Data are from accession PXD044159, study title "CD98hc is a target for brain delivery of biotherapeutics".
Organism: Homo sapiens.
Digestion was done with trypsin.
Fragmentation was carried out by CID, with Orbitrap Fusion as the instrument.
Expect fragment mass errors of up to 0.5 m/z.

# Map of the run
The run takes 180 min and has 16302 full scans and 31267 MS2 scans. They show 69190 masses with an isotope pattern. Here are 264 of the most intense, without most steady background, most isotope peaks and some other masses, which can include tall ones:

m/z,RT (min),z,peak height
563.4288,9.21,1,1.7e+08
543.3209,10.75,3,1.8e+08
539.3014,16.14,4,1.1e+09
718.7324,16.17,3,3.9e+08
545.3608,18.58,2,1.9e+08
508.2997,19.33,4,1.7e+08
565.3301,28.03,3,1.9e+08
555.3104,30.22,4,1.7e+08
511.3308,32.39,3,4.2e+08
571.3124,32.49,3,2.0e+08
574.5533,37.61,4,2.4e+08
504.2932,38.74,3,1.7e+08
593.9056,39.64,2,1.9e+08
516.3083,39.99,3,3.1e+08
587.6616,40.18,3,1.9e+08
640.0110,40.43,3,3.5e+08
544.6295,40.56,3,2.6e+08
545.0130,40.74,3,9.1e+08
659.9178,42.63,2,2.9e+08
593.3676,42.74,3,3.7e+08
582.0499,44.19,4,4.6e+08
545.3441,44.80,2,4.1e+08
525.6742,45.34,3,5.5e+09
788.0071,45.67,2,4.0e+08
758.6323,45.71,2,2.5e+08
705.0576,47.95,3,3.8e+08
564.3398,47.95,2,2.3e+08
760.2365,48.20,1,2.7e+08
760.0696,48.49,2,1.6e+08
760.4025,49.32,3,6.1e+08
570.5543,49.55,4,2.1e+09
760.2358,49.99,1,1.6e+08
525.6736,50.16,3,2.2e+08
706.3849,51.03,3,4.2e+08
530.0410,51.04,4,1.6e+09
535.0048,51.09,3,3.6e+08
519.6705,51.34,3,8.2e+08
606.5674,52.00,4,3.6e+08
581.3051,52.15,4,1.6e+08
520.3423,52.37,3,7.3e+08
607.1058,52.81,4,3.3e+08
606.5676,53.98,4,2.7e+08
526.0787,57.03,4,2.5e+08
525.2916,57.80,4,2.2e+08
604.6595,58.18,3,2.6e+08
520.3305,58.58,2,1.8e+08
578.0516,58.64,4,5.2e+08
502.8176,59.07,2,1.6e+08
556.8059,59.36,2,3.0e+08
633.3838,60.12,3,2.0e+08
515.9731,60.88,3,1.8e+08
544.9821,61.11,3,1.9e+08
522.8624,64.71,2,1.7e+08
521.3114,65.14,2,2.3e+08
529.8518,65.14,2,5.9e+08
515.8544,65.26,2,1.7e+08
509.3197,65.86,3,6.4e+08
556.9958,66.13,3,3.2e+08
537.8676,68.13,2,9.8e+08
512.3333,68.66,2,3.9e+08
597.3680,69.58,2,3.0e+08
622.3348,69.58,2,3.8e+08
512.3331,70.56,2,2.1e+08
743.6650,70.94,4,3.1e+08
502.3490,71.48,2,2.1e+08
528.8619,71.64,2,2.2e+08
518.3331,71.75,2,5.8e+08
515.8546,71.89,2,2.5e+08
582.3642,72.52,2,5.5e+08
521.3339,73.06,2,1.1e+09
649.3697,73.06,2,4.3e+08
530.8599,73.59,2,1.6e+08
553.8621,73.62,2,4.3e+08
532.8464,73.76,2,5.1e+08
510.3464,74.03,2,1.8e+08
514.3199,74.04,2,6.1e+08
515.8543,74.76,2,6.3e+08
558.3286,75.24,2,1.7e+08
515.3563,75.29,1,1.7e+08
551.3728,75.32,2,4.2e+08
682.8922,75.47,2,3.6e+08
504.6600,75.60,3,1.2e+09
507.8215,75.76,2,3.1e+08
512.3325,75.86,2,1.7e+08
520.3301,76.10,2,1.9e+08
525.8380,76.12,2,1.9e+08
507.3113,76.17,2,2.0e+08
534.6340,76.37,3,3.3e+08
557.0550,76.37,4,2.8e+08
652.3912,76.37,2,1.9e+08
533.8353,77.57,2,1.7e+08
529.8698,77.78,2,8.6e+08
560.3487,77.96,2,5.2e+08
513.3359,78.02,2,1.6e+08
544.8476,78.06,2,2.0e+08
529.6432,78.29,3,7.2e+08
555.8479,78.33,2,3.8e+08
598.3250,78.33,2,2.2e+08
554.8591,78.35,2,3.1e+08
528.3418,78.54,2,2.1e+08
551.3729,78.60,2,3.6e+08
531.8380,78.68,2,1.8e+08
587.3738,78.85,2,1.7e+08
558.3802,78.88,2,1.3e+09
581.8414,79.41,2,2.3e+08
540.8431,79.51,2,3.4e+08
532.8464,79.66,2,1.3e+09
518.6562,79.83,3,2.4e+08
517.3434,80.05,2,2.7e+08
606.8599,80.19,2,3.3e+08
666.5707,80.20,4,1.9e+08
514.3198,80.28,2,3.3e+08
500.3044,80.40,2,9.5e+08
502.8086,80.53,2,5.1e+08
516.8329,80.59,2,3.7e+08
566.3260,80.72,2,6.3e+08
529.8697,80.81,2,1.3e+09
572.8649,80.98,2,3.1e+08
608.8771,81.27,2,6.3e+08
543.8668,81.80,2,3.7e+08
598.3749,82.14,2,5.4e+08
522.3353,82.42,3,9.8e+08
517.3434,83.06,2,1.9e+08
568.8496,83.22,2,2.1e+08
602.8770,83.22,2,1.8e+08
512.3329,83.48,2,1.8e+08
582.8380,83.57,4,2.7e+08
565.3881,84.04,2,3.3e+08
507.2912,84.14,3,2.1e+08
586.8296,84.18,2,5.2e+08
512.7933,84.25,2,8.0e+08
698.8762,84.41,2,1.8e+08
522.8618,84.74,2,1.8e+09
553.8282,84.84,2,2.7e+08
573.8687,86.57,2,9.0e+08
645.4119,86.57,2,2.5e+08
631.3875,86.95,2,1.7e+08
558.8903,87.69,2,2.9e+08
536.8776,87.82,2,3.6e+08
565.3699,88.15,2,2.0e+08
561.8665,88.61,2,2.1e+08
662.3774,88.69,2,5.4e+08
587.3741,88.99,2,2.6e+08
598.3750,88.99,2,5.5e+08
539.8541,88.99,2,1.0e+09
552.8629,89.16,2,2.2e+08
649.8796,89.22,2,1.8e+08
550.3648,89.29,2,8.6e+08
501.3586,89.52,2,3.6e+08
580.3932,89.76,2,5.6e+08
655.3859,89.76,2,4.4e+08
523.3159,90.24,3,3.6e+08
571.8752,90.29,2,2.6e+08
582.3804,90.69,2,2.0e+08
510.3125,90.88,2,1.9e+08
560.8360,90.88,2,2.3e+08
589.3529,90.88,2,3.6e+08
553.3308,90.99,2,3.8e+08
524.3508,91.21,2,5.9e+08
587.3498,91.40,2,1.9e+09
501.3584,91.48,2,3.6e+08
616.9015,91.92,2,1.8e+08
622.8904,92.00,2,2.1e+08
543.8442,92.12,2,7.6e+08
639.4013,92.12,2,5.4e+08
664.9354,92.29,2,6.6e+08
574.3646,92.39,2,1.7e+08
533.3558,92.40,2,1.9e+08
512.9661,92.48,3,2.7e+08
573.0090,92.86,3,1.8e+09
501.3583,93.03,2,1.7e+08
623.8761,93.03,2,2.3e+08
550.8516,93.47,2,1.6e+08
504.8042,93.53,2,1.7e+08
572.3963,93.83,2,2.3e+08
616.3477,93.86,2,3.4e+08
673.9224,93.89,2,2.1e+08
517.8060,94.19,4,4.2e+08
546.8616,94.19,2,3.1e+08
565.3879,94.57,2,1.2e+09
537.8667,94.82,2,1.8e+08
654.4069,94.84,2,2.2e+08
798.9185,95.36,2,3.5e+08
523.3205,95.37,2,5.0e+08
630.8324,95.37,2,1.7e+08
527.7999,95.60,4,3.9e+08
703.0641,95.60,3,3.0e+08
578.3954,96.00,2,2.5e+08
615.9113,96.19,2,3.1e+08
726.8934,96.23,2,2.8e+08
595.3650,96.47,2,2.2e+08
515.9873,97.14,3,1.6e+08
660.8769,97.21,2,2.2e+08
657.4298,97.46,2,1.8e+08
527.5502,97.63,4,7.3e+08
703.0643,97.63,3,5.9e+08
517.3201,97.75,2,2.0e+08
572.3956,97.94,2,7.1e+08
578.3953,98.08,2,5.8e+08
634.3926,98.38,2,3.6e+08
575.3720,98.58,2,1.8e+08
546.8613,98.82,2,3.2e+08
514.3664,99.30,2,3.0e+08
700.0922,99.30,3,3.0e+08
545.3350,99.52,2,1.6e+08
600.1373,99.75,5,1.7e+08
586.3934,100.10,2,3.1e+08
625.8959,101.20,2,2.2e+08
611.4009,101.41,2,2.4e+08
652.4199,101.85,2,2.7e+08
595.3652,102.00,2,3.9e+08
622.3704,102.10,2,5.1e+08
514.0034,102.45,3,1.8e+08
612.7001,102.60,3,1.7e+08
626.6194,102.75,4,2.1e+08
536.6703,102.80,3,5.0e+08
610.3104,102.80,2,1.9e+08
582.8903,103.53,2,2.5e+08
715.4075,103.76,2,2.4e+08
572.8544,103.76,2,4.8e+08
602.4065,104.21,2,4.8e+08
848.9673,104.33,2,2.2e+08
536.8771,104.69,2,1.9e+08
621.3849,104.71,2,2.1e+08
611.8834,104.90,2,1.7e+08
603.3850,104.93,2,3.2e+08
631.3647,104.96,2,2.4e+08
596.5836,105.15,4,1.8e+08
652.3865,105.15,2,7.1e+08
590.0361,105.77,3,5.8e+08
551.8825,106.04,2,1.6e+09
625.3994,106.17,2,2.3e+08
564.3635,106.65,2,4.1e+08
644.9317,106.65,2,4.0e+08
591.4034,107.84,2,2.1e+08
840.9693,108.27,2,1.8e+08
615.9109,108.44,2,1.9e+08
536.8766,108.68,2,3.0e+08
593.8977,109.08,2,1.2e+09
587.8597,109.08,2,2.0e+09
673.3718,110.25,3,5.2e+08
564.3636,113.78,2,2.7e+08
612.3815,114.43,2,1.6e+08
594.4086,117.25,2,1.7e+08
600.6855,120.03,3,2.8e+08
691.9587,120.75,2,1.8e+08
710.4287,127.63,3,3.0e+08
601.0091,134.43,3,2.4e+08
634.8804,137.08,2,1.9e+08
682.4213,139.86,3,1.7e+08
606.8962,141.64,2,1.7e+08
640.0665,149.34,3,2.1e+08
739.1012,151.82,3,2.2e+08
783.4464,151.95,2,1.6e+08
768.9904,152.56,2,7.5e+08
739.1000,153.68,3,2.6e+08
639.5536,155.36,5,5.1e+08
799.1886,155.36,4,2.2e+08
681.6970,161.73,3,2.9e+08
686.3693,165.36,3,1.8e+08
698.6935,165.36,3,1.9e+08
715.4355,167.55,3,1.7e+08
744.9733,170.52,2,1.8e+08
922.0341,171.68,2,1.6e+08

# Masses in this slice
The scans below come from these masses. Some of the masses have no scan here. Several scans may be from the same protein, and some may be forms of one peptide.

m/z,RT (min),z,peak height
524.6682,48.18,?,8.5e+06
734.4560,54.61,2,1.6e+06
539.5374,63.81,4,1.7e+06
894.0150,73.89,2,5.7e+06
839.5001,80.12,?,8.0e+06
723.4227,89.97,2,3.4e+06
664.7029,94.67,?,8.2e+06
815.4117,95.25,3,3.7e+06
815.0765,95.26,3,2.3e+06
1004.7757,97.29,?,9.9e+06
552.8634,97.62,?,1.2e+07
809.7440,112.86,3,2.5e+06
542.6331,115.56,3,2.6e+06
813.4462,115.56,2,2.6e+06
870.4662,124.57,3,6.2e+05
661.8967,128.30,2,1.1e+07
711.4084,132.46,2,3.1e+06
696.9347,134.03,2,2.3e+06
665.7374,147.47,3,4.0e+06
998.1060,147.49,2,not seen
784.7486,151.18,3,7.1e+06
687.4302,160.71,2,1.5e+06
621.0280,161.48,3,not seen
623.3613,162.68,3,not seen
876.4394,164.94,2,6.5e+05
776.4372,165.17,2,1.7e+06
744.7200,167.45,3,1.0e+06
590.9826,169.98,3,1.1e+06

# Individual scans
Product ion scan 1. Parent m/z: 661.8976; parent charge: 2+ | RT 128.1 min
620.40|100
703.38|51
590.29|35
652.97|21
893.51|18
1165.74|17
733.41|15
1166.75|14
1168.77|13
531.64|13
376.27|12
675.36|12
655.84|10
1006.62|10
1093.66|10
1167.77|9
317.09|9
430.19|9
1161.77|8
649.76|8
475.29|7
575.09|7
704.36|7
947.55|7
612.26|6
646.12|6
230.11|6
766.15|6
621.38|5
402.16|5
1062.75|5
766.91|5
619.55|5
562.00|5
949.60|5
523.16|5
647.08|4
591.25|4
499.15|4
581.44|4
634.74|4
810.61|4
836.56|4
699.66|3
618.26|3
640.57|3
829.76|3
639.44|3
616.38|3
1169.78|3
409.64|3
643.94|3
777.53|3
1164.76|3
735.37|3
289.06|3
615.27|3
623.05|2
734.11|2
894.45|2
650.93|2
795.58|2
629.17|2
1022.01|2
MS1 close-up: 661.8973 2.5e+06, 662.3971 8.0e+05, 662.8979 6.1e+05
Fragment assignments: 376.27 = y1 | 620.40 = y3 | 733.41 = y4 | 893.51 = y5 | 1006.62 = y6 | 317.09 = b1 | 430.19 = b2 | 590.29 = b3 | 703.38 = b4 | 947.55 = b6 | 675.36 = a4 | 652.97 = parent-H2O++ | 591.25 = b3 M+1 | 621.38 = y3 M+1 | 704.36 = b4 M+1 | 894.45 = y5 M+1
Candidates, best first: {"(tmt)-SLC(cam)IPFK(tmt)": 0.90}

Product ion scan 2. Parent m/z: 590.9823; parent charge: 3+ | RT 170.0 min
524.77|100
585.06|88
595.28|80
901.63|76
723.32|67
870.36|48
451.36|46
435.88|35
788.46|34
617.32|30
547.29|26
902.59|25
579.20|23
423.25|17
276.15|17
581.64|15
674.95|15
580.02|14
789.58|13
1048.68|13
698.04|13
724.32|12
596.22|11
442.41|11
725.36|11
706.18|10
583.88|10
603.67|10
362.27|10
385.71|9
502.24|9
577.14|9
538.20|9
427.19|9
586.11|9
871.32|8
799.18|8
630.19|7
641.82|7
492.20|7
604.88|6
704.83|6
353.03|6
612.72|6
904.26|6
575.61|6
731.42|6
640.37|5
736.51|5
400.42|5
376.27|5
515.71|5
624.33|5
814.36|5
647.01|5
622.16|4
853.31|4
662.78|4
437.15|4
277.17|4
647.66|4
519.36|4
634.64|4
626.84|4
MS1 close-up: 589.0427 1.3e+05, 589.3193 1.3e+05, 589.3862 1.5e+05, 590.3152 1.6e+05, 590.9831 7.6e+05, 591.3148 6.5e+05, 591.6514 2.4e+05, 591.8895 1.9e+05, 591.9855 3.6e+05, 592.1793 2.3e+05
Fragment assignments: 423.25 = y3 | 538.20 = y4 | 595.28 = y5 | 723.32 = y6 | 362.27 = y6++ | 870.36 = y7 | 435.88 = y7++ | 492.20 = y8++ | 612.72 = y11++ | 400.42 = b2 | 547.29 = b3 | 731.42 = b5 | 788.46 = b6 | 901.63 = b7 | 451.36 = b7++ | 1048.68 = b8 | 524.77 = b8++ | 617.32 = b10++ | 674.95 = b11++ | 442.41 = b7-H2O++ | 519.36 = a3 | 585.06 = parent-H2O+++ | 596.22 = y5 M+1 | 724.32 = y6 M+1 | 789.58 = b6 M+1 | 871.32 = y7 M+1 | 902.59 = b7 M+1
Candidates, best first: {"(tmt)-GIFPSGLFQGDTFR": 0.99}
Source protein: E3 ubiquitin-protein ligase CBL (CBL, P22681)

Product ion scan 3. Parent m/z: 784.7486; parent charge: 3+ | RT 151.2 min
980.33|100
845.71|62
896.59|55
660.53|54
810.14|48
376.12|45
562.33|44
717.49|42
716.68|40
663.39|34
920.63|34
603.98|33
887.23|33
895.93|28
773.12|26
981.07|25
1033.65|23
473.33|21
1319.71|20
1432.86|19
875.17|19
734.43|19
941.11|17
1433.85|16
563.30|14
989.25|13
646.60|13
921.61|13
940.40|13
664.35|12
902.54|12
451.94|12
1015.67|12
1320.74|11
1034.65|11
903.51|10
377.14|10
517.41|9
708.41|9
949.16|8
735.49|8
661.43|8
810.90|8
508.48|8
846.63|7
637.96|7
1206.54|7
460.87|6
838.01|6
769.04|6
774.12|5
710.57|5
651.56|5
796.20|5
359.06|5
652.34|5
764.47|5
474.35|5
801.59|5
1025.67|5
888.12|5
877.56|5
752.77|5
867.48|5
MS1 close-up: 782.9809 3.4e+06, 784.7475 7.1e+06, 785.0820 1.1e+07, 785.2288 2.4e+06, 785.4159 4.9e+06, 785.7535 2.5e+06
Fragment assignments: 376.12 = y1 | 562.33 = y2 | 663.39 = y3 | 734.43 = y4 | 920.63 = y5 | 1033.65 = y6 | 517.41 = y6++ | 1206.54 = b10 | 603.98 = b10++ | 1319.71 = b11 | 660.53 = b11++ | 810.14 = b13++ | 845.71 = b14++ | 895.93 = b15++ | 989.25 = b16++ | 1015.67 = y6-H2O | 875.17 = y13-H2O++ | 887.23 = b15-H2O++ | 980.33 = b16-H2O++ | 716.68 = b12++ or y10++ | 902.54 = b7-H2O or y5-H2O | 1432.86 = y10 or b12 | 377.14 = y1 M+1 | 563.30 = y2 M+1 | 664.35 = y3 M+1 | 735.49 = y4 M+1 | 921.61 = y5 M+1 | 1034.65 = y6 M+1 | 1320.74 = b11 M+1
Candidates, best first: {"(tmt)-ASTPNGYDNGIIWATWK(tmt)": 0.99}
Source protein: Fibrinogen gamma chain (FGG, P02679)

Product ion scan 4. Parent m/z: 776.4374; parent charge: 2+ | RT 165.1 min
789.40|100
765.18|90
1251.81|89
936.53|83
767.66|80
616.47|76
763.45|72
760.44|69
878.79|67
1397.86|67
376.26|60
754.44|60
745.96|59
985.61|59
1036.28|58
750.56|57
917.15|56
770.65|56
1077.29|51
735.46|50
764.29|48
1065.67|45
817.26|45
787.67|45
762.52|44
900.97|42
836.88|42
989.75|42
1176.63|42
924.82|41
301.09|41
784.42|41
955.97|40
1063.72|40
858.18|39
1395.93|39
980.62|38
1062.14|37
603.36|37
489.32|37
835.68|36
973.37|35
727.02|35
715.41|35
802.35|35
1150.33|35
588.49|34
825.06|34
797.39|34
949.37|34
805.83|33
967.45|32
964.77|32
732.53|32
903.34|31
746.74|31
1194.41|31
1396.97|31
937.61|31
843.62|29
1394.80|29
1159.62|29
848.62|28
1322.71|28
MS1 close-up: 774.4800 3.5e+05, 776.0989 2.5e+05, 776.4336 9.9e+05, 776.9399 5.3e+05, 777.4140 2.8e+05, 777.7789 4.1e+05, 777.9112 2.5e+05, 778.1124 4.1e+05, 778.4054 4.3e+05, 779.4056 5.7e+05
Fragment assignments: 376.26 = y1 | 489.32 = y2 | 603.36 = y3 | 789.40 = y4 | 936.53 = y5 | 1065.67 = y6 | 1251.81 = y7 | 301.09 = b1 | 616.47 = b3 | 763.45 = b4 | 1176.63 = b7 | 1159.62 = b7-NH3 | 588.49 = a3 | 767.66 = parent-H2O++ | 937.61 = y5 M+1
Candidates, best first: {"(tmt)-AWEFWNLK(tmt)": 0.99}
Source protein: E1A-binding protein p400 (EP400, Q96L91)

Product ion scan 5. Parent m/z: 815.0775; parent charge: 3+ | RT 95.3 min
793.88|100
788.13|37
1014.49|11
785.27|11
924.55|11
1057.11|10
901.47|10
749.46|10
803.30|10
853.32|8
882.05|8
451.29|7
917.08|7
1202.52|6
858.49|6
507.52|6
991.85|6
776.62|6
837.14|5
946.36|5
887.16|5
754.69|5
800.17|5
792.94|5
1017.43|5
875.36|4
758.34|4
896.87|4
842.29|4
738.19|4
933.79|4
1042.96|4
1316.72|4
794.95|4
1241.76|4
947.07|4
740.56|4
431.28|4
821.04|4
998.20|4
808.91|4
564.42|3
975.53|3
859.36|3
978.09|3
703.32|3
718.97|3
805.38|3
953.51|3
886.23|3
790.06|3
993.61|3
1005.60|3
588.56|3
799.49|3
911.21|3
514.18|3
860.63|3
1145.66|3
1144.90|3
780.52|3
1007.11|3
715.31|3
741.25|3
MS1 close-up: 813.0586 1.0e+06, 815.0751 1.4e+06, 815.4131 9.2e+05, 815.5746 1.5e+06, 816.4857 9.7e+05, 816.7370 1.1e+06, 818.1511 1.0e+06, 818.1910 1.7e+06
Fragment assignments: 431.28 = y4 | 875.36 = y7 | 946.36 = y8 | 1017.43 = y9 | 1202.52 = y11 | 901.47 = b6 | 1014.49 = b7 | 1241.76 = b9 | 749.46 = b12++ | 785.27 = b13++ | 1007.11 = b16++ | 924.55 = b15-H2O++
Candidates, best first: {"(tmt)-C(cam)SPTLLLLNGQAAC(cam)HM(ox)AQGR": 0.99}
Source protein: Coatomer subunit epsilon (COPE, O14579)

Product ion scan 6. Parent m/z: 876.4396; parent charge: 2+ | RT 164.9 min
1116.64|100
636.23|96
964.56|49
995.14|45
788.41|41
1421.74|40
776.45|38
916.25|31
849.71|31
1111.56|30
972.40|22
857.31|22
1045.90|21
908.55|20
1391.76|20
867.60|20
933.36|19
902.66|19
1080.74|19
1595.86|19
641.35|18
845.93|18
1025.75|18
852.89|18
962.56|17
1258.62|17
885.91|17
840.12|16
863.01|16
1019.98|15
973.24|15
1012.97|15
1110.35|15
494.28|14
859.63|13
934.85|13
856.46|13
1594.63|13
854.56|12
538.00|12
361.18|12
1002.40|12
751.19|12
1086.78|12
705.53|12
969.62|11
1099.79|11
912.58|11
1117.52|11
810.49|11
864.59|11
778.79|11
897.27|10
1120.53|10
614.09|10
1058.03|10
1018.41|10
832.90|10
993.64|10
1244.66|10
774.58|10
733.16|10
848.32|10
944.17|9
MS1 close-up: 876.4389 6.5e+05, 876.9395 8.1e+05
Fragment assignments: 361.18 = y2 | 636.23 = y4 | 964.56 = y7 | 1111.56 = y8 | 1258.62 = y9 | 1421.74 = y10 | 494.28 = b2 | 641.35 = b3 | 788.41 = b4 | 1116.64 = b7 | 1244.66 = b8 | 1391.76 = b9 | 867.60 = parent-H2O++ | 1117.52 = b7 M+1
Candidates, best first: {"(tmt)-TYFFVNDQFWR": 0.99}
Source protein: Neutrophil collagenase (MMP8, P22894)

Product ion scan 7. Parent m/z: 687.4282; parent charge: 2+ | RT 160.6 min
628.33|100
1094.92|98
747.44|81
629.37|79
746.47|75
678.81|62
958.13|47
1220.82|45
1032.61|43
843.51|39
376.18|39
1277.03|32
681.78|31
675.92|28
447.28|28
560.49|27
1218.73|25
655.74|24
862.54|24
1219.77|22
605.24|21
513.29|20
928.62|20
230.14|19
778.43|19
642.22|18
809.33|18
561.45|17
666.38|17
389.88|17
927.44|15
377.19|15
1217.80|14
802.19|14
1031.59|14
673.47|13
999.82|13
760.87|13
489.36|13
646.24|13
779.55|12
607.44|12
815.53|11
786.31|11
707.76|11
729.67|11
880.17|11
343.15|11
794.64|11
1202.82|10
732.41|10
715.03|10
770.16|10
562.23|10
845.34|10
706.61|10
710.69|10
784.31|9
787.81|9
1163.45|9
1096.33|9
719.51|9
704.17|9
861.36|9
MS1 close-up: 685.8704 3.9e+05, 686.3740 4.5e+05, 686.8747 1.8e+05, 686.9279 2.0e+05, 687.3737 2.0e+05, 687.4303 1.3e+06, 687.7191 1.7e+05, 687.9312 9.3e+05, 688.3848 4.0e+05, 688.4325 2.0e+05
Fragment assignments: 376.18 = y1 | 447.28 = y2 | 560.49 = y3 | 746.47 = y4 | 861.36 = y5 | 1031.59 = y7 | 343.15 = b1 | 513.29 = b3 | 628.33 = b4 | 927.44 = b6 | 678.81 = parent-H2O++
Candidates, best first: {"(tmt)-IGLDWLAK(tmt)": 0.99}
Source protein: E1A-binding protein p400 (EP400, Q96L91)

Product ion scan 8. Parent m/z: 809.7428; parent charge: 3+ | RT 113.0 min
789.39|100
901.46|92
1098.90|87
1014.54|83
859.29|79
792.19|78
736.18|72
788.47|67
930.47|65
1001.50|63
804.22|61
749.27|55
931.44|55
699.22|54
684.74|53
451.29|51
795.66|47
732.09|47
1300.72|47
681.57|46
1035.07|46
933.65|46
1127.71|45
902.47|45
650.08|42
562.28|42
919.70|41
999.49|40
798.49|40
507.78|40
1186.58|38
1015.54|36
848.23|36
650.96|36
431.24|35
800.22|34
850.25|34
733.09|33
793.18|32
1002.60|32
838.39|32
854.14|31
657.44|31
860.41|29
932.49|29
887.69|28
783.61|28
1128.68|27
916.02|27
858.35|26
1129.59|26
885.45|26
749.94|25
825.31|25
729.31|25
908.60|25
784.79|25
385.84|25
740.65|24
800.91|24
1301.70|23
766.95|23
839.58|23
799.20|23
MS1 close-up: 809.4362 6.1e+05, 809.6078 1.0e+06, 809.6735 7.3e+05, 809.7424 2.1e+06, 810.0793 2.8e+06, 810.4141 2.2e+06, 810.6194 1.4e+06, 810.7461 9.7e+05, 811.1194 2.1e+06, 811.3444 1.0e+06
Relative to scan 5, this peptide measures about 16.00 Da lighter. The peaks in common include scan 5's b6, b7 and y4. Moved by the same mass, divided by the ion's charge: scan 5's b16++ to 999.49, y7 to 859.29, y8 to 930.47, y9 to 1001.50, y11 to 1186.58.
Fragment assignments: 431.24 = y4 | 562.28 = y5 | 699.22 = y6 | 859.29 = y7 | 930.47 = y8 | 1001.50 = y9 | 1186.58 = y11 | 1300.72 = y12 | 788.47 = b5 | 901.46 = b6 | 1014.54 = b7 | 1127.71 = b8 | 650.08 = b10++ | 933.65 = b15++ | 999.49 = b16++ | 1098.90 = b18++ | 740.65 = b12-H2O++ | 860.41 = y7 M+1 | 902.47 = b6 M+1 | 1002.60 = y9 M+1 | 1015.54 = b7 M+1 | 1128.68 = b8 M+1 | 1301.70 = y12 M+1
Candidates, best first: {"(tmt)-C(cam)SPTLLLLNGQAAC(cam)HMAQGR": 0.99}
Source protein: Coatomer subunit epsilon (COPE, O14579)

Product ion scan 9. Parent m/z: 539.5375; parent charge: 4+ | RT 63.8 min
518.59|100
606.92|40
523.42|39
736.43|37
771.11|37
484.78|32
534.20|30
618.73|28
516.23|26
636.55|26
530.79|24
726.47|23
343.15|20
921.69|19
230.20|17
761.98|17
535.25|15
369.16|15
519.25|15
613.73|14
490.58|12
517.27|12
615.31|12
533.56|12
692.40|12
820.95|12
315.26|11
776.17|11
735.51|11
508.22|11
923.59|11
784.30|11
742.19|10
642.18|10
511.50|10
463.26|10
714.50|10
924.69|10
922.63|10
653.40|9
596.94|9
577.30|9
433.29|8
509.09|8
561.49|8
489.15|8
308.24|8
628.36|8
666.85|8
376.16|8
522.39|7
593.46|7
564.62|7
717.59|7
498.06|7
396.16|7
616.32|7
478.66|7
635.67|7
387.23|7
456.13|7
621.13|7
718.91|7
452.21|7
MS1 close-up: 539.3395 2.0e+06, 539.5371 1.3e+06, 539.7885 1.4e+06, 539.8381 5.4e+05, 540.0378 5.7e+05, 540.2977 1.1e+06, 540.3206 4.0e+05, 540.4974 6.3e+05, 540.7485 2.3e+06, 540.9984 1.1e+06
Fragment assignments: 369.16 = y3 | 516.23 = y4 | 615.31 = y5 | 308.24 = y5++ | 387.23 = y7++ | 606.92 = y11++ | 718.91 = y13++ | 343.15 = b1 | 577.30 = b9++ | 735.51 = b12++ | 771.11 = b13++ | 396.16 = b2-H2O | 761.98 = b13-H2O++ | 315.26 = a1 | 820.95 = y15++ or b14++
Candidates, best first: {"(tmt)-LATGFSHPLTQSAVM(ox)GHR": 0.95}
Source protein: Cytochrome b-245 chaperone 1 (CYBC1, Q9BQA9)

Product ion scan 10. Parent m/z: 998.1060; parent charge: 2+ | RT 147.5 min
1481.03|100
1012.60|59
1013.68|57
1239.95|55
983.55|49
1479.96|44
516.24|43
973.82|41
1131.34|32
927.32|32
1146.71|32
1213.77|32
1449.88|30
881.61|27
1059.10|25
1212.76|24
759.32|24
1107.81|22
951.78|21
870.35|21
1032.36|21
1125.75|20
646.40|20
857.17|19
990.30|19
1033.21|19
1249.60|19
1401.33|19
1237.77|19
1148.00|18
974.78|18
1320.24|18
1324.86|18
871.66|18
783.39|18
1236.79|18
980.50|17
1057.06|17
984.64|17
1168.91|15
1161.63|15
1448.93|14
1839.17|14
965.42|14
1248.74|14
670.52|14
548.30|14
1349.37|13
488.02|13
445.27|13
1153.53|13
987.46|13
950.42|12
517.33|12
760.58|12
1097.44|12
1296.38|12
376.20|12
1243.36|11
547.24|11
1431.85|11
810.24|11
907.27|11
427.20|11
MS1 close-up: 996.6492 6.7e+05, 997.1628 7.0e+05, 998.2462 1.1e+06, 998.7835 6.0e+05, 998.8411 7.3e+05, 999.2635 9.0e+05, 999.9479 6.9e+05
Fragment assignments: 376.20 = y1 | 547.24 = y3 | 646.40 = y4 | 1012.60 = y8 | 1125.75 = y9 | 1212.76 = y10 | 1479.96 = y13 | 445.27 = b2 | 516.24 = b3 | 783.39 = b6 | 870.35 = b7 | 983.55 = b8 | 1236.79 = b11 | 1448.93 = b13 | 427.20 = b2-H2O | 1431.85 = b13-NH3 | 517.33 = b3 M+1 | 984.64 = b8 M+1
Candidates, best first: {"(tmt)-SQAPGISLPGVLVGNK(tmt)": 0.99}
Source protein: Intraflagellar transport protein 27 homolog (IFT27, Q9BW83)

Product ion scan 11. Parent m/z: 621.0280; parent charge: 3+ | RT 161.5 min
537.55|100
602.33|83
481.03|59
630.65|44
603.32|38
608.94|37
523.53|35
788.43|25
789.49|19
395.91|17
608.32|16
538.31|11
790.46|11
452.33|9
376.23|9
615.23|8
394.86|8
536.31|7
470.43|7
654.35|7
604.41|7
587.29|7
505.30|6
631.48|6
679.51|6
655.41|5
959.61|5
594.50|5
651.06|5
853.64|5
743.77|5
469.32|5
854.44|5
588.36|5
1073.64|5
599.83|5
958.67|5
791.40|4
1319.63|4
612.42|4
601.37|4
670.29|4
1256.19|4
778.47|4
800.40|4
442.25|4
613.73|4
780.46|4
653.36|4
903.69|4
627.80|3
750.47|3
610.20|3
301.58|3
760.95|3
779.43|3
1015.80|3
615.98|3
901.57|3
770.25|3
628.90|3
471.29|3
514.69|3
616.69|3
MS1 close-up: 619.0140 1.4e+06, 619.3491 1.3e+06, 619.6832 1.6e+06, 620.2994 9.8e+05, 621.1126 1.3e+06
Fragment assignments: 376.23 = y1 | 505.30 = y2 | 602.33 = y3 | 788.43 = y4 | 901.57 = y5 | 958.67 = y6 | 536.31 = y7++ | 653.36 = b3 | 395.91 = b4++ | 452.33 = b5++ | 481.03 = b6++ | 1073.64 = b7 | 537.55 = b7++ | 630.65 = b8++ | 603.32 = y3 M+1
Candidates, best first: {"(tmt)-LYFHLGIWPEK(tmt)": 0.99}
Source protein: F-box only protein 21 (FBXO21, O94952)

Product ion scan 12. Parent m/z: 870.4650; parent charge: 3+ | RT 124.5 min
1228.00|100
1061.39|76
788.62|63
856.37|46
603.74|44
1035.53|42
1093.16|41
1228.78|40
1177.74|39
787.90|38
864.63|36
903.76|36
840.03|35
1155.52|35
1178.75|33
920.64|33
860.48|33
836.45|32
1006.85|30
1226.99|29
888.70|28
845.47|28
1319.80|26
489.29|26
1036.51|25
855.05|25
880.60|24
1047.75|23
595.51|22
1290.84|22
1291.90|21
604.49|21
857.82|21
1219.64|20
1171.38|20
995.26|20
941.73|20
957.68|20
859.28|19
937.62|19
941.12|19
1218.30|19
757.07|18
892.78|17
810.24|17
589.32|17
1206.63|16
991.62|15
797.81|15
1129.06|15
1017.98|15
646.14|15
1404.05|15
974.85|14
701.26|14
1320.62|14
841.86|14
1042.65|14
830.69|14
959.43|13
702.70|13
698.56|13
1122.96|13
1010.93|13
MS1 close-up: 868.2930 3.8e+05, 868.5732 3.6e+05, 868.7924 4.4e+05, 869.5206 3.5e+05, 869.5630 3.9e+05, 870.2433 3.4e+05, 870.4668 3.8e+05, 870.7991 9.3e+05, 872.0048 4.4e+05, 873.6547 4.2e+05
Compared with scan 3, the neutral mass is about 257.15 Da heavier. Shared peaks include scan 3's b10, b10++, b11 and b13++. Moved by the same mass, divided by the ion's charge: scan 3's y3 to 920.64 (y5 here), y4 to 991.62 (y6 here), y5 to 1177.74 (y7 here), y6 to 1290.84 (y8 here), y6++ to 646.14 (y8++ here).
Fragment assignments: 920.64 = y5 | 991.62 = y6 | 1177.74 = y7 | 1290.84 = y8 | 646.14 = y8++ | 1404.05 = y9 | 702.70 = y9++ | 787.90 = y11++ | 1061.39 = y16++ | 1155.52 = y18++ | 489.29 = b3 | 1035.53 = b8 | 1206.63 = b10 | 603.74 = b10++ | 1319.80 = b11 | 810.24 = b13++ | 1218.30 = b18++ | 845.47 = b14++ or y12++ | 864.63 = parent-H2O+++ | 1036.51 = b8 M+1 | 1178.75 = y7 M+1 | 1291.90 = y8 M+1 | 1320.62 = b11 M+1
Candidates, best first: {"(tmt)-ASTPNGYDNGIIWATWK(tmt)TR": 0.99}
Source protein: Fibrinogen gamma chain (FGG, P02679)

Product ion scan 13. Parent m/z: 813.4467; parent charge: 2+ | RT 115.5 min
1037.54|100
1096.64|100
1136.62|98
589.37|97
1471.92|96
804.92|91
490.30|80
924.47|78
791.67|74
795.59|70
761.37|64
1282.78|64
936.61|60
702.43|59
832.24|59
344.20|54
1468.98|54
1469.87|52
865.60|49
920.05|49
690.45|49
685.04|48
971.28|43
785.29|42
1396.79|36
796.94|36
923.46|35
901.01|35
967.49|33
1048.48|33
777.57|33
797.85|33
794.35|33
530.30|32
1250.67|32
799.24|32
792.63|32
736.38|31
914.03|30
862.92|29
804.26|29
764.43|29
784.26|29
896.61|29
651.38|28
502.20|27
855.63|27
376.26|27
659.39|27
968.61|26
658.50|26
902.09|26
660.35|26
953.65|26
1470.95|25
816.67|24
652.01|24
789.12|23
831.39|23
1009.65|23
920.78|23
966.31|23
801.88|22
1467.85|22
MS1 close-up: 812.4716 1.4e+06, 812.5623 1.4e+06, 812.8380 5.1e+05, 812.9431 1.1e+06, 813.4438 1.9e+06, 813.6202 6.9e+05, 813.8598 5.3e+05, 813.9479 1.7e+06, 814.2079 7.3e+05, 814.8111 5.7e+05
Fragment assignments: 376.26 = y1 | 490.30 = y2 | 589.37 = y3 | 702.43 = y4 | 865.60 = y5 | 936.61 = y6 | 1096.64 = y7 | 1282.78 = y8 | 344.20 = b1 | 530.30 = b2 | 690.45 = b3 | 761.37 = b4 | 924.47 = b5 | 1037.54 = b6 | 1136.62 = b7 | 1250.67 = b8 | 502.20 = a2 | 804.26 = parent-H2O++
Candidates, best first: {"(tmt)-NWC(cam)AYIVNK(tmt)": 0.99}
Source protein: EMILIN-2 (EMILIN2, Q9BXX0)

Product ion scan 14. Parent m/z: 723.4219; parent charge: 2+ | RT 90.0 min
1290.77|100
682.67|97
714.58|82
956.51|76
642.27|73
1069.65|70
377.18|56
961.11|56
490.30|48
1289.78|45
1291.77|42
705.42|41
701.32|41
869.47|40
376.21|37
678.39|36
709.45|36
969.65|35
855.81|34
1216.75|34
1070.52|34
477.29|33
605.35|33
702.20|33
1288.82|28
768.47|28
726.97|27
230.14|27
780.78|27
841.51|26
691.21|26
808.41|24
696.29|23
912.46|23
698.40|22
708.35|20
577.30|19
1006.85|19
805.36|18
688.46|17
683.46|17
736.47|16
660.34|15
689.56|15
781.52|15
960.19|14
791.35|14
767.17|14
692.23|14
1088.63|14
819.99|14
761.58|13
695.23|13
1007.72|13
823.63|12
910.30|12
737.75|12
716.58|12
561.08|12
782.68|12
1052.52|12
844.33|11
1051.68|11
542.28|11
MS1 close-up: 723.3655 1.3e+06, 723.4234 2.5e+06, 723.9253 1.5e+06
Fragment assignments: 376.21 = y1 | 477.29 = y2 | 605.35 = y3 | 768.47 = y4 | 869.47 = y5 | 956.51 = y6 | 1069.65 = y7 | 377.18 = b1 | 490.30 = b2 | 577.30 = b3 | 678.39 = b4 | 841.51 = b5 | 969.65 = b6 | 660.34 = b4-H2O | 1052.52 = b7-H2O or y7-NH3 | 714.58 = parent-H2O++
Candidates, best first: {"(tmt)-FLSTYQTK(tmt)": 0.99}
Source protein: Fibrinogen gamma chain (FGG, P02679)

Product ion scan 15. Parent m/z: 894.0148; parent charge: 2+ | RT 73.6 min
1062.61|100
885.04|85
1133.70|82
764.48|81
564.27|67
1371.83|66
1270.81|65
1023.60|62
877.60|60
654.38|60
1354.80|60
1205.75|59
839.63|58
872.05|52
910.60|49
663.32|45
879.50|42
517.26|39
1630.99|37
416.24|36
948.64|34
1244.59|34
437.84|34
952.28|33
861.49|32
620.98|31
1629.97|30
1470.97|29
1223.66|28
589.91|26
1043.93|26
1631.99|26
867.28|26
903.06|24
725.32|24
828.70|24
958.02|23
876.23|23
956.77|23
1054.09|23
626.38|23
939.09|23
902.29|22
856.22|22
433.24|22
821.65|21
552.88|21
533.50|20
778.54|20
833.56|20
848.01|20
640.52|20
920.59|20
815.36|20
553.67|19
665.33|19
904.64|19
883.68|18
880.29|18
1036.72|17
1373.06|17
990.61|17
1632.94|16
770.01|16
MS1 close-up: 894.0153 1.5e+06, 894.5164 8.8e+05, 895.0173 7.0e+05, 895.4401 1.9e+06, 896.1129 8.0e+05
Fragment assignments: 433.24 = y2 | 564.27 = y3 | 663.32 = y4 | 764.48 = y5 | 877.60 = y6 | 948.64 = y7 | 1062.61 = y8 | 1133.70 = y9 | 1270.81 = y10 | 1371.83 = y11 | 1470.97 = y12 | 416.24 = b2 | 517.26 = b3 | 654.38 = b4 | 725.32 = b5 | 839.63 = b6 | 910.60 = b7 | 1023.60 = b8 | 1223.66 = b10 | 1354.80 = b11 | 1205.75 = b10-H2O | 626.38 = a4 | 885.04 = parent-H2O++
Candidates, best first: {"(tmt)-SVTHANALTVMGK(tmt)": 0.99}
Source protein: Band 3 anion transport protein (SLC4A1, P02730)

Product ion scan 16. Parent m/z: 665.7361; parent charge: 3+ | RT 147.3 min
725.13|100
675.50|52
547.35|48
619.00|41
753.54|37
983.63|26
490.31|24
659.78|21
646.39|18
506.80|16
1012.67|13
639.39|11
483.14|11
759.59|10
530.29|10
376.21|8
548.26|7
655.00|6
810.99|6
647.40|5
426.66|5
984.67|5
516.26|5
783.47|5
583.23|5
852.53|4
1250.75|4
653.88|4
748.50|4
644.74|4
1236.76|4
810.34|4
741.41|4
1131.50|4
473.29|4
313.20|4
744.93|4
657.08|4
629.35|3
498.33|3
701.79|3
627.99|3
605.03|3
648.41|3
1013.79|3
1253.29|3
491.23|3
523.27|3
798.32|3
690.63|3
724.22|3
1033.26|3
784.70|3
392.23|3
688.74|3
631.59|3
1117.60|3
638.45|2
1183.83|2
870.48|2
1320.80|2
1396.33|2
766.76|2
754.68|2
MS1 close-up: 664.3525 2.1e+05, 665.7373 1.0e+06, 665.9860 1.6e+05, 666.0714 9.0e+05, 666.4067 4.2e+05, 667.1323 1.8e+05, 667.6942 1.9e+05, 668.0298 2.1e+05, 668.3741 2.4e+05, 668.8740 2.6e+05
Same neutral mass as scan 10, at another charge and at about the same time. Recurring here: scan 10's b6, b7, b8, b11, y1, y3, y4 and y8.
Fragment assignments: 376.21 = y1 | 490.31 = y2 | 547.35 = y3 | 646.39 = y4 | 759.59 = y5 | 1012.67 = y8 | 506.80 = y8++ | 516.26 = b3 | 783.47 = b6 | 870.48 = b7 | 983.63 = b8 | 1236.76 = b11 | 619.00 = b11++ | 675.50 = b12++ | 725.13 = b13++ | 753.54 = b14++ | 473.29 = y2-NH3 | 530.29 = y3-NH3 | 629.35 = y4-NH3 | 852.53 = b7-H2O | 483.14 = b8-H2O++ | 659.78 = parent-H2O+++ | 491.23 = y2 M+1 | 548.26 = y3 M+1 | 647.40 = y4 M+1 | 984.67 = b8 M+1 | 1013.79 = y8 M+1
Candidates, best first: {"(tmt)-SQAPGISLPGVLVGNK(tmt)": 0.99}
Source protein: Intraflagellar transport protein 27 homolog (IFT27, Q9BW83)

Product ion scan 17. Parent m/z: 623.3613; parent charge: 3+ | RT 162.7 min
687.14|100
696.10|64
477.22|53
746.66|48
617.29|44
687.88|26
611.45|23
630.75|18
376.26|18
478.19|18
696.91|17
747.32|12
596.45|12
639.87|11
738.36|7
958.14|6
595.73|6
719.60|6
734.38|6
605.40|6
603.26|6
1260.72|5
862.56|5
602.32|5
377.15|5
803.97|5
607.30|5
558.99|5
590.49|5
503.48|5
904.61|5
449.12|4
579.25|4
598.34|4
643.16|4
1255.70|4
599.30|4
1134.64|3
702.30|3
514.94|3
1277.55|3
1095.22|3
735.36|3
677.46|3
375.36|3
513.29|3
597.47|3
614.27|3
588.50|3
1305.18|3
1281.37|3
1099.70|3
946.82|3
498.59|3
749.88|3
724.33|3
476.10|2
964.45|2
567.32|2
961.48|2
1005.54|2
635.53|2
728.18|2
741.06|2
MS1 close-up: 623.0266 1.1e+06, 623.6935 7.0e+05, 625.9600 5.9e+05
Fragment assignments: 376.26 = y1 | 477.22 = y2 | 590.49 = y3 | 677.46 = y4 | 734.38 = y5 | 862.56 = y6 | 904.61 = b5 | 1005.54 = b6 | 567.32 = b7++ | 1277.55 = b9 | 696.10 = b10++ | 746.66 = b11++ | 687.14 = b10-H2O++ | 630.75 = b9-H2O++ or b9-NH3++ | 617.29 = parent-H2O+++ | 377.15 = y1 M+1 | 478.19 = y2 M+1 | 735.36 = y5 M+1
Candidates, best first: {"(tmt)-VWFELTQGSITK(tmt) selected as M+1": 0.99}
Source protein: Multimerin-2 (MMRN2, Q9H8L6)

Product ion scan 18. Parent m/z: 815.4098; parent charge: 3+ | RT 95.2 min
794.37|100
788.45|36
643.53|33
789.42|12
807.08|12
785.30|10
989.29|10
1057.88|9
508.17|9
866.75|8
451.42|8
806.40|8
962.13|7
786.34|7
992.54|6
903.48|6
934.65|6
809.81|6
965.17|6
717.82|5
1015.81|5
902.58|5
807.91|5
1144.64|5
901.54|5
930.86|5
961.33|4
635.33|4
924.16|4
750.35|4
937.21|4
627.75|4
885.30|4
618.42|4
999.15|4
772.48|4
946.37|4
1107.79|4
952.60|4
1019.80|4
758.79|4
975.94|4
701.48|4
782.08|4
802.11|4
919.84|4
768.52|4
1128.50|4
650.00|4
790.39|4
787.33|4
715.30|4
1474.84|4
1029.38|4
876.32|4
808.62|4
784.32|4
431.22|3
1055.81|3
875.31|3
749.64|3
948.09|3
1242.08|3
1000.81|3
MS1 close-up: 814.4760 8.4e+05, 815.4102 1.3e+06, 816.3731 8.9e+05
Fragment assignments: 431.22 = y4 | 875.31 = y7 | 946.37 = y8 | 788.45 = b5 | 901.54 = b6 | 508.17 = b7++ | 785.30 = b13++ | 789.42 = b5 M+1
Candidates, best first: {"(tmt)-C(cam)SPTLLLLNGQAAC(cam)HM(ox)AQGR selected as M+1": 0.60}
Source protein: Coatomer subunit epsilon (COPE, O14579), if the peptide is right

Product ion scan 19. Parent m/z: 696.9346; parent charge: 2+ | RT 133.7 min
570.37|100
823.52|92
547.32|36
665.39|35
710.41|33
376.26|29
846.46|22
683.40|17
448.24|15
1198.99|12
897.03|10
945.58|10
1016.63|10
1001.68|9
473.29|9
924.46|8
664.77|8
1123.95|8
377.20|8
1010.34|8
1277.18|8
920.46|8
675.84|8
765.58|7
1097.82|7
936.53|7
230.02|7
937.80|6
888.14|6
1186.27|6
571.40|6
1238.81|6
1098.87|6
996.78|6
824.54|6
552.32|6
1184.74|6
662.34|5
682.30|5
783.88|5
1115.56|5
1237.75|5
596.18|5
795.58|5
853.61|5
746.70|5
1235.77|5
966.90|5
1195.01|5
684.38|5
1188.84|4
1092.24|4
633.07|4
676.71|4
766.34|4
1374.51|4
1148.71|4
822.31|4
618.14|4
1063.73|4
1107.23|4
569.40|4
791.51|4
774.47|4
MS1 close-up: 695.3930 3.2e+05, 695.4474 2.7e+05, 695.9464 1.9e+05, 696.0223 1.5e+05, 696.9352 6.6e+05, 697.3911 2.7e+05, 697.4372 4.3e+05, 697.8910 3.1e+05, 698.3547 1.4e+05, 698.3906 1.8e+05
Fragment assignments: 376.26 = y1 | 473.29 = y2 | 570.37 = y3 | 683.40 = y4 | 846.46 = y5 | 945.58 = y6 | 1016.63 = y7 | 377.20 = b1 | 448.24 = b2 | 547.32 = b3 | 710.41 = b4 | 823.52 = b5 | 920.46 = b6 | 552.32 = y3-H2O | 571.40 = y3 M+1 | 684.38 = y4 M+1 | 824.54 = b5 M+1
Candidates, best first: {"(tmt)-FAVYLPPK(tmt)": 0.99}
Source protein: S-formylglutathione hydrolase (ESD, P10768)

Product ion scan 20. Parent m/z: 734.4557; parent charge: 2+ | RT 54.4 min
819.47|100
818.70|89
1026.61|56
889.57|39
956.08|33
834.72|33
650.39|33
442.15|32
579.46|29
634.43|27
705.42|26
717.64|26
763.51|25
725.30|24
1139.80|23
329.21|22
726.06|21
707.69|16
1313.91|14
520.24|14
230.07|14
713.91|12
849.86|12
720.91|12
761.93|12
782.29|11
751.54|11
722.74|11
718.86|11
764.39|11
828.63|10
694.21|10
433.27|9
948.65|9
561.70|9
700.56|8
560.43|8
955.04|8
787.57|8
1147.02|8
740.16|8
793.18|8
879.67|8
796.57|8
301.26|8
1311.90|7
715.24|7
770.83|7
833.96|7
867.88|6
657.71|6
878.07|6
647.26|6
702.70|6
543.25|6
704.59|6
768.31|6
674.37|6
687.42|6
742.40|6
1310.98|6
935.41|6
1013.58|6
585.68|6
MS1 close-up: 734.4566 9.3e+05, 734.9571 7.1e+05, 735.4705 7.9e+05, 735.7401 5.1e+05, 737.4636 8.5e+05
Fragment assignments: 433.27 = y2 | 520.24 = y3 | 634.43 = y4 | 705.42 = y5 | 818.70 = y6 | 889.57 = y7 | 1026.61 = y8 | 1139.80 = y9 | 329.21 = b1 | 442.15 = b2 | 579.46 = b3 | 650.39 = b4 | 763.51 = b5 | 834.72 = b6 | 948.65 = b7 | 687.42 = y5-H2O | 301.26 = a1 | 725.30 = parent-H2O++ | 764.39 = b5 M+1
Candidates, best first: {"(tmt)-VIHAIANSGK(tmt)": 0.99}
Source protein: Poly(A)-specific ribonuclease PARN (PARN, O95453)

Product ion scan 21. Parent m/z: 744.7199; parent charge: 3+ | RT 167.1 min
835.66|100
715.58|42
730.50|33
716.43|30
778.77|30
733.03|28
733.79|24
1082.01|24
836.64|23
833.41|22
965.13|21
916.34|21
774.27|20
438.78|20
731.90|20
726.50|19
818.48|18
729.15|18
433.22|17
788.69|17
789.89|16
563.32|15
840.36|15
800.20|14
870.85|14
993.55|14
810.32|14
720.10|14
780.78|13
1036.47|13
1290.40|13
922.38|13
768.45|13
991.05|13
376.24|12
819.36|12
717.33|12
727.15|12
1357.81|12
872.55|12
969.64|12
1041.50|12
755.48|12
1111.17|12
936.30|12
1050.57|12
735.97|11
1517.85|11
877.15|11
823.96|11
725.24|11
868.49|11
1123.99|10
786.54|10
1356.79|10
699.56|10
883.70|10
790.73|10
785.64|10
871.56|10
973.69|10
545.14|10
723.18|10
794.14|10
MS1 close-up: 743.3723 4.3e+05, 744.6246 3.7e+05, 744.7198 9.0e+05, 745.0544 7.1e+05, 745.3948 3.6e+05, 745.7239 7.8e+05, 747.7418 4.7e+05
Fragment assignments: 376.24 = y1 | 433.22 = y2 | 438.78 = y5++ | 730.50 = y10++ | 835.66 = y12++ | 870.85 = y13++ | 563.32 = b6 | 1356.79 = b13 | 755.48 = b8-H2O | 545.14 = y7++ or b6-H2O
Candidates, best first: {"SVSAFAPIC(cam)NPVLC(cam)PWGK(tmt)": 0.99}
Source protein: S-formylglutathione hydrolase (ESD, P10768)

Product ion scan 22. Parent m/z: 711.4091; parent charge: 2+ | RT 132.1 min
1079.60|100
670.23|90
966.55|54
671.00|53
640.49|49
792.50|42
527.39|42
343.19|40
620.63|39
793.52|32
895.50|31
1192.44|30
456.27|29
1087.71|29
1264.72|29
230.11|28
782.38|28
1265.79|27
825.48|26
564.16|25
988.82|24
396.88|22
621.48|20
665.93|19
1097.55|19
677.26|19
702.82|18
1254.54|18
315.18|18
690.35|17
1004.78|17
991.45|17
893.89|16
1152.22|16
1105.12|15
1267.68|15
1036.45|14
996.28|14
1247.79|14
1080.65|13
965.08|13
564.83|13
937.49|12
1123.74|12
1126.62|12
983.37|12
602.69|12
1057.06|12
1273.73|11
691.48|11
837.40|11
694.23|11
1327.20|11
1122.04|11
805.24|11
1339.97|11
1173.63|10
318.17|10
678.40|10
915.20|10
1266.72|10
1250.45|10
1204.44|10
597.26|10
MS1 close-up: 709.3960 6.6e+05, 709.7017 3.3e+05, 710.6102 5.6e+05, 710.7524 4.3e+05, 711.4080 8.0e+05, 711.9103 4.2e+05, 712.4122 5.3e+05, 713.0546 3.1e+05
Fragment assignments: 597.26 = y4 | 782.38 = y6 | 895.50 = y7 | 966.55 = y8 | 1079.60 = y9 | 343.19 = b1 | 456.27 = b2 | 527.39 = b3 | 640.49 = b4 | 825.48 = b6 | 1087.71 = b8 | 1247.79 = b9 | 318.17 = y2-NH3 | 1080.65 = y9 M+1
Candidates, best first: {"(tmt)-IIAIANYVC(cam)R": 0.99}
Source protein: Gamma-interferon-inducible protein 16 (IFI16, Q16666)

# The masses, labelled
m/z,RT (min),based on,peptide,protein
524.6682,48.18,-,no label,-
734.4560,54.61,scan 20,(tmt)-VIHAIANSGK(tmt),PARN
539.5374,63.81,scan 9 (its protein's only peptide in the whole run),(tmt)-LATGFSHPLTQSAVM(ox)GHR,CYBC1 (rests on one peptide)
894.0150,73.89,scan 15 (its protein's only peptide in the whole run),(tmt)-SVTHANALTVMGK(tmt),SLC4A1 (rests on one peptide)
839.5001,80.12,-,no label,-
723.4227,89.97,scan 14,(tmt)-FLSTYQTK(tmt),FGG
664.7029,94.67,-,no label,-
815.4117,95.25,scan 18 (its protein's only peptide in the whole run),(tmt)-C(cam)SPTLLLLNGQAAC(cam)HM(ox)AQGR selected as M+1 (uncertain),"COPE, if the peptide is right (rests on one peptide)"
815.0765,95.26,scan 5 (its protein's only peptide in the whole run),(tmt)-C(cam)SPTLLLLNGQAAC(cam)HM(ox)AQGR,COPE (rests on one peptide)
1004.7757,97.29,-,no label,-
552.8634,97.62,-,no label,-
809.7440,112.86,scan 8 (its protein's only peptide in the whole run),(tmt)-C(cam)SPTLLLLNGQAAC(cam)HMAQGR,COPE (rests on one peptide)
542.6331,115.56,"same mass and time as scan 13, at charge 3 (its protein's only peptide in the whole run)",(tmt)-NWC(cam)AYIVNK(tmt),EMILIN2 (rests on one peptide)
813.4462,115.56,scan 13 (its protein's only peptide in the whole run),(tmt)-NWC(cam)AYIVNK(tmt),EMILIN2 (rests on one peptide)
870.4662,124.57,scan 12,(tmt)-ASTPNGYDNGIIWATWK(tmt)TR,FGG
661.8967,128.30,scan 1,(tmt)-SLC(cam)IPFK(tmt),-
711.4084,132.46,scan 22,(tmt)-IIAIANYVC(cam)R,IFI16
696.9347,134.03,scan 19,(tmt)-FAVYLPPK(tmt),ESD
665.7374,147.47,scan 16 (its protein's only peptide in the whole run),(tmt)-SQAPGISLPGVLVGNK(tmt),IFT27 (rests on one peptide)
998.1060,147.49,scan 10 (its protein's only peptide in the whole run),(tmt)-SQAPGISLPGVLVGNK(tmt),IFT27 (rests on one peptide)
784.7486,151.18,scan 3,(tmt)-ASTPNGYDNGIIWATWK(tmt),FGG
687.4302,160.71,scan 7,(tmt)-IGLDWLAK(tmt),EP400
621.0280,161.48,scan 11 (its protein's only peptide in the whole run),(tmt)-LYFHLGIWPEK(tmt),FBXO21 (rests on one peptide)
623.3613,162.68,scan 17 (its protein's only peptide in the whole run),(tmt)-VWFELTQGSITK(tmt) selected as M+1,MMRN2 (rests on one peptide)
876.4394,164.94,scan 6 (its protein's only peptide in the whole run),(tmt)-TYFFVNDQFWR,MMP8 (rests on one peptide)
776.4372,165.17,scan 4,(tmt)-AWEFWNLK(tmt),EP400
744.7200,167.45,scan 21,SVSAFAPIC(cam)NPVLC(cam)PWGK(tmt),ESD
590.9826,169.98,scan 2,(tmt)-GIFPSGLFQGDTFR,CBL

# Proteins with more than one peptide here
- Scans 3, 12 and 14: 3 peptides of Fibrinogen gamma chain (FGG, P02679). These scans cover residues 54-61 and 383-401 of its 453 residues.
- Scans 4 and 7: 2 peptides of E1A-binding protein p400 (EP400, Q96L91). These scans cover residues 1097-1104 and 2195-2202 of its 3159 residues.
- Scans 19 and 21: 2 peptides of S-formylglutathione hydrolase (ESD, P10768). These scans cover residues 32-39 and 168-185 of its 282 residues.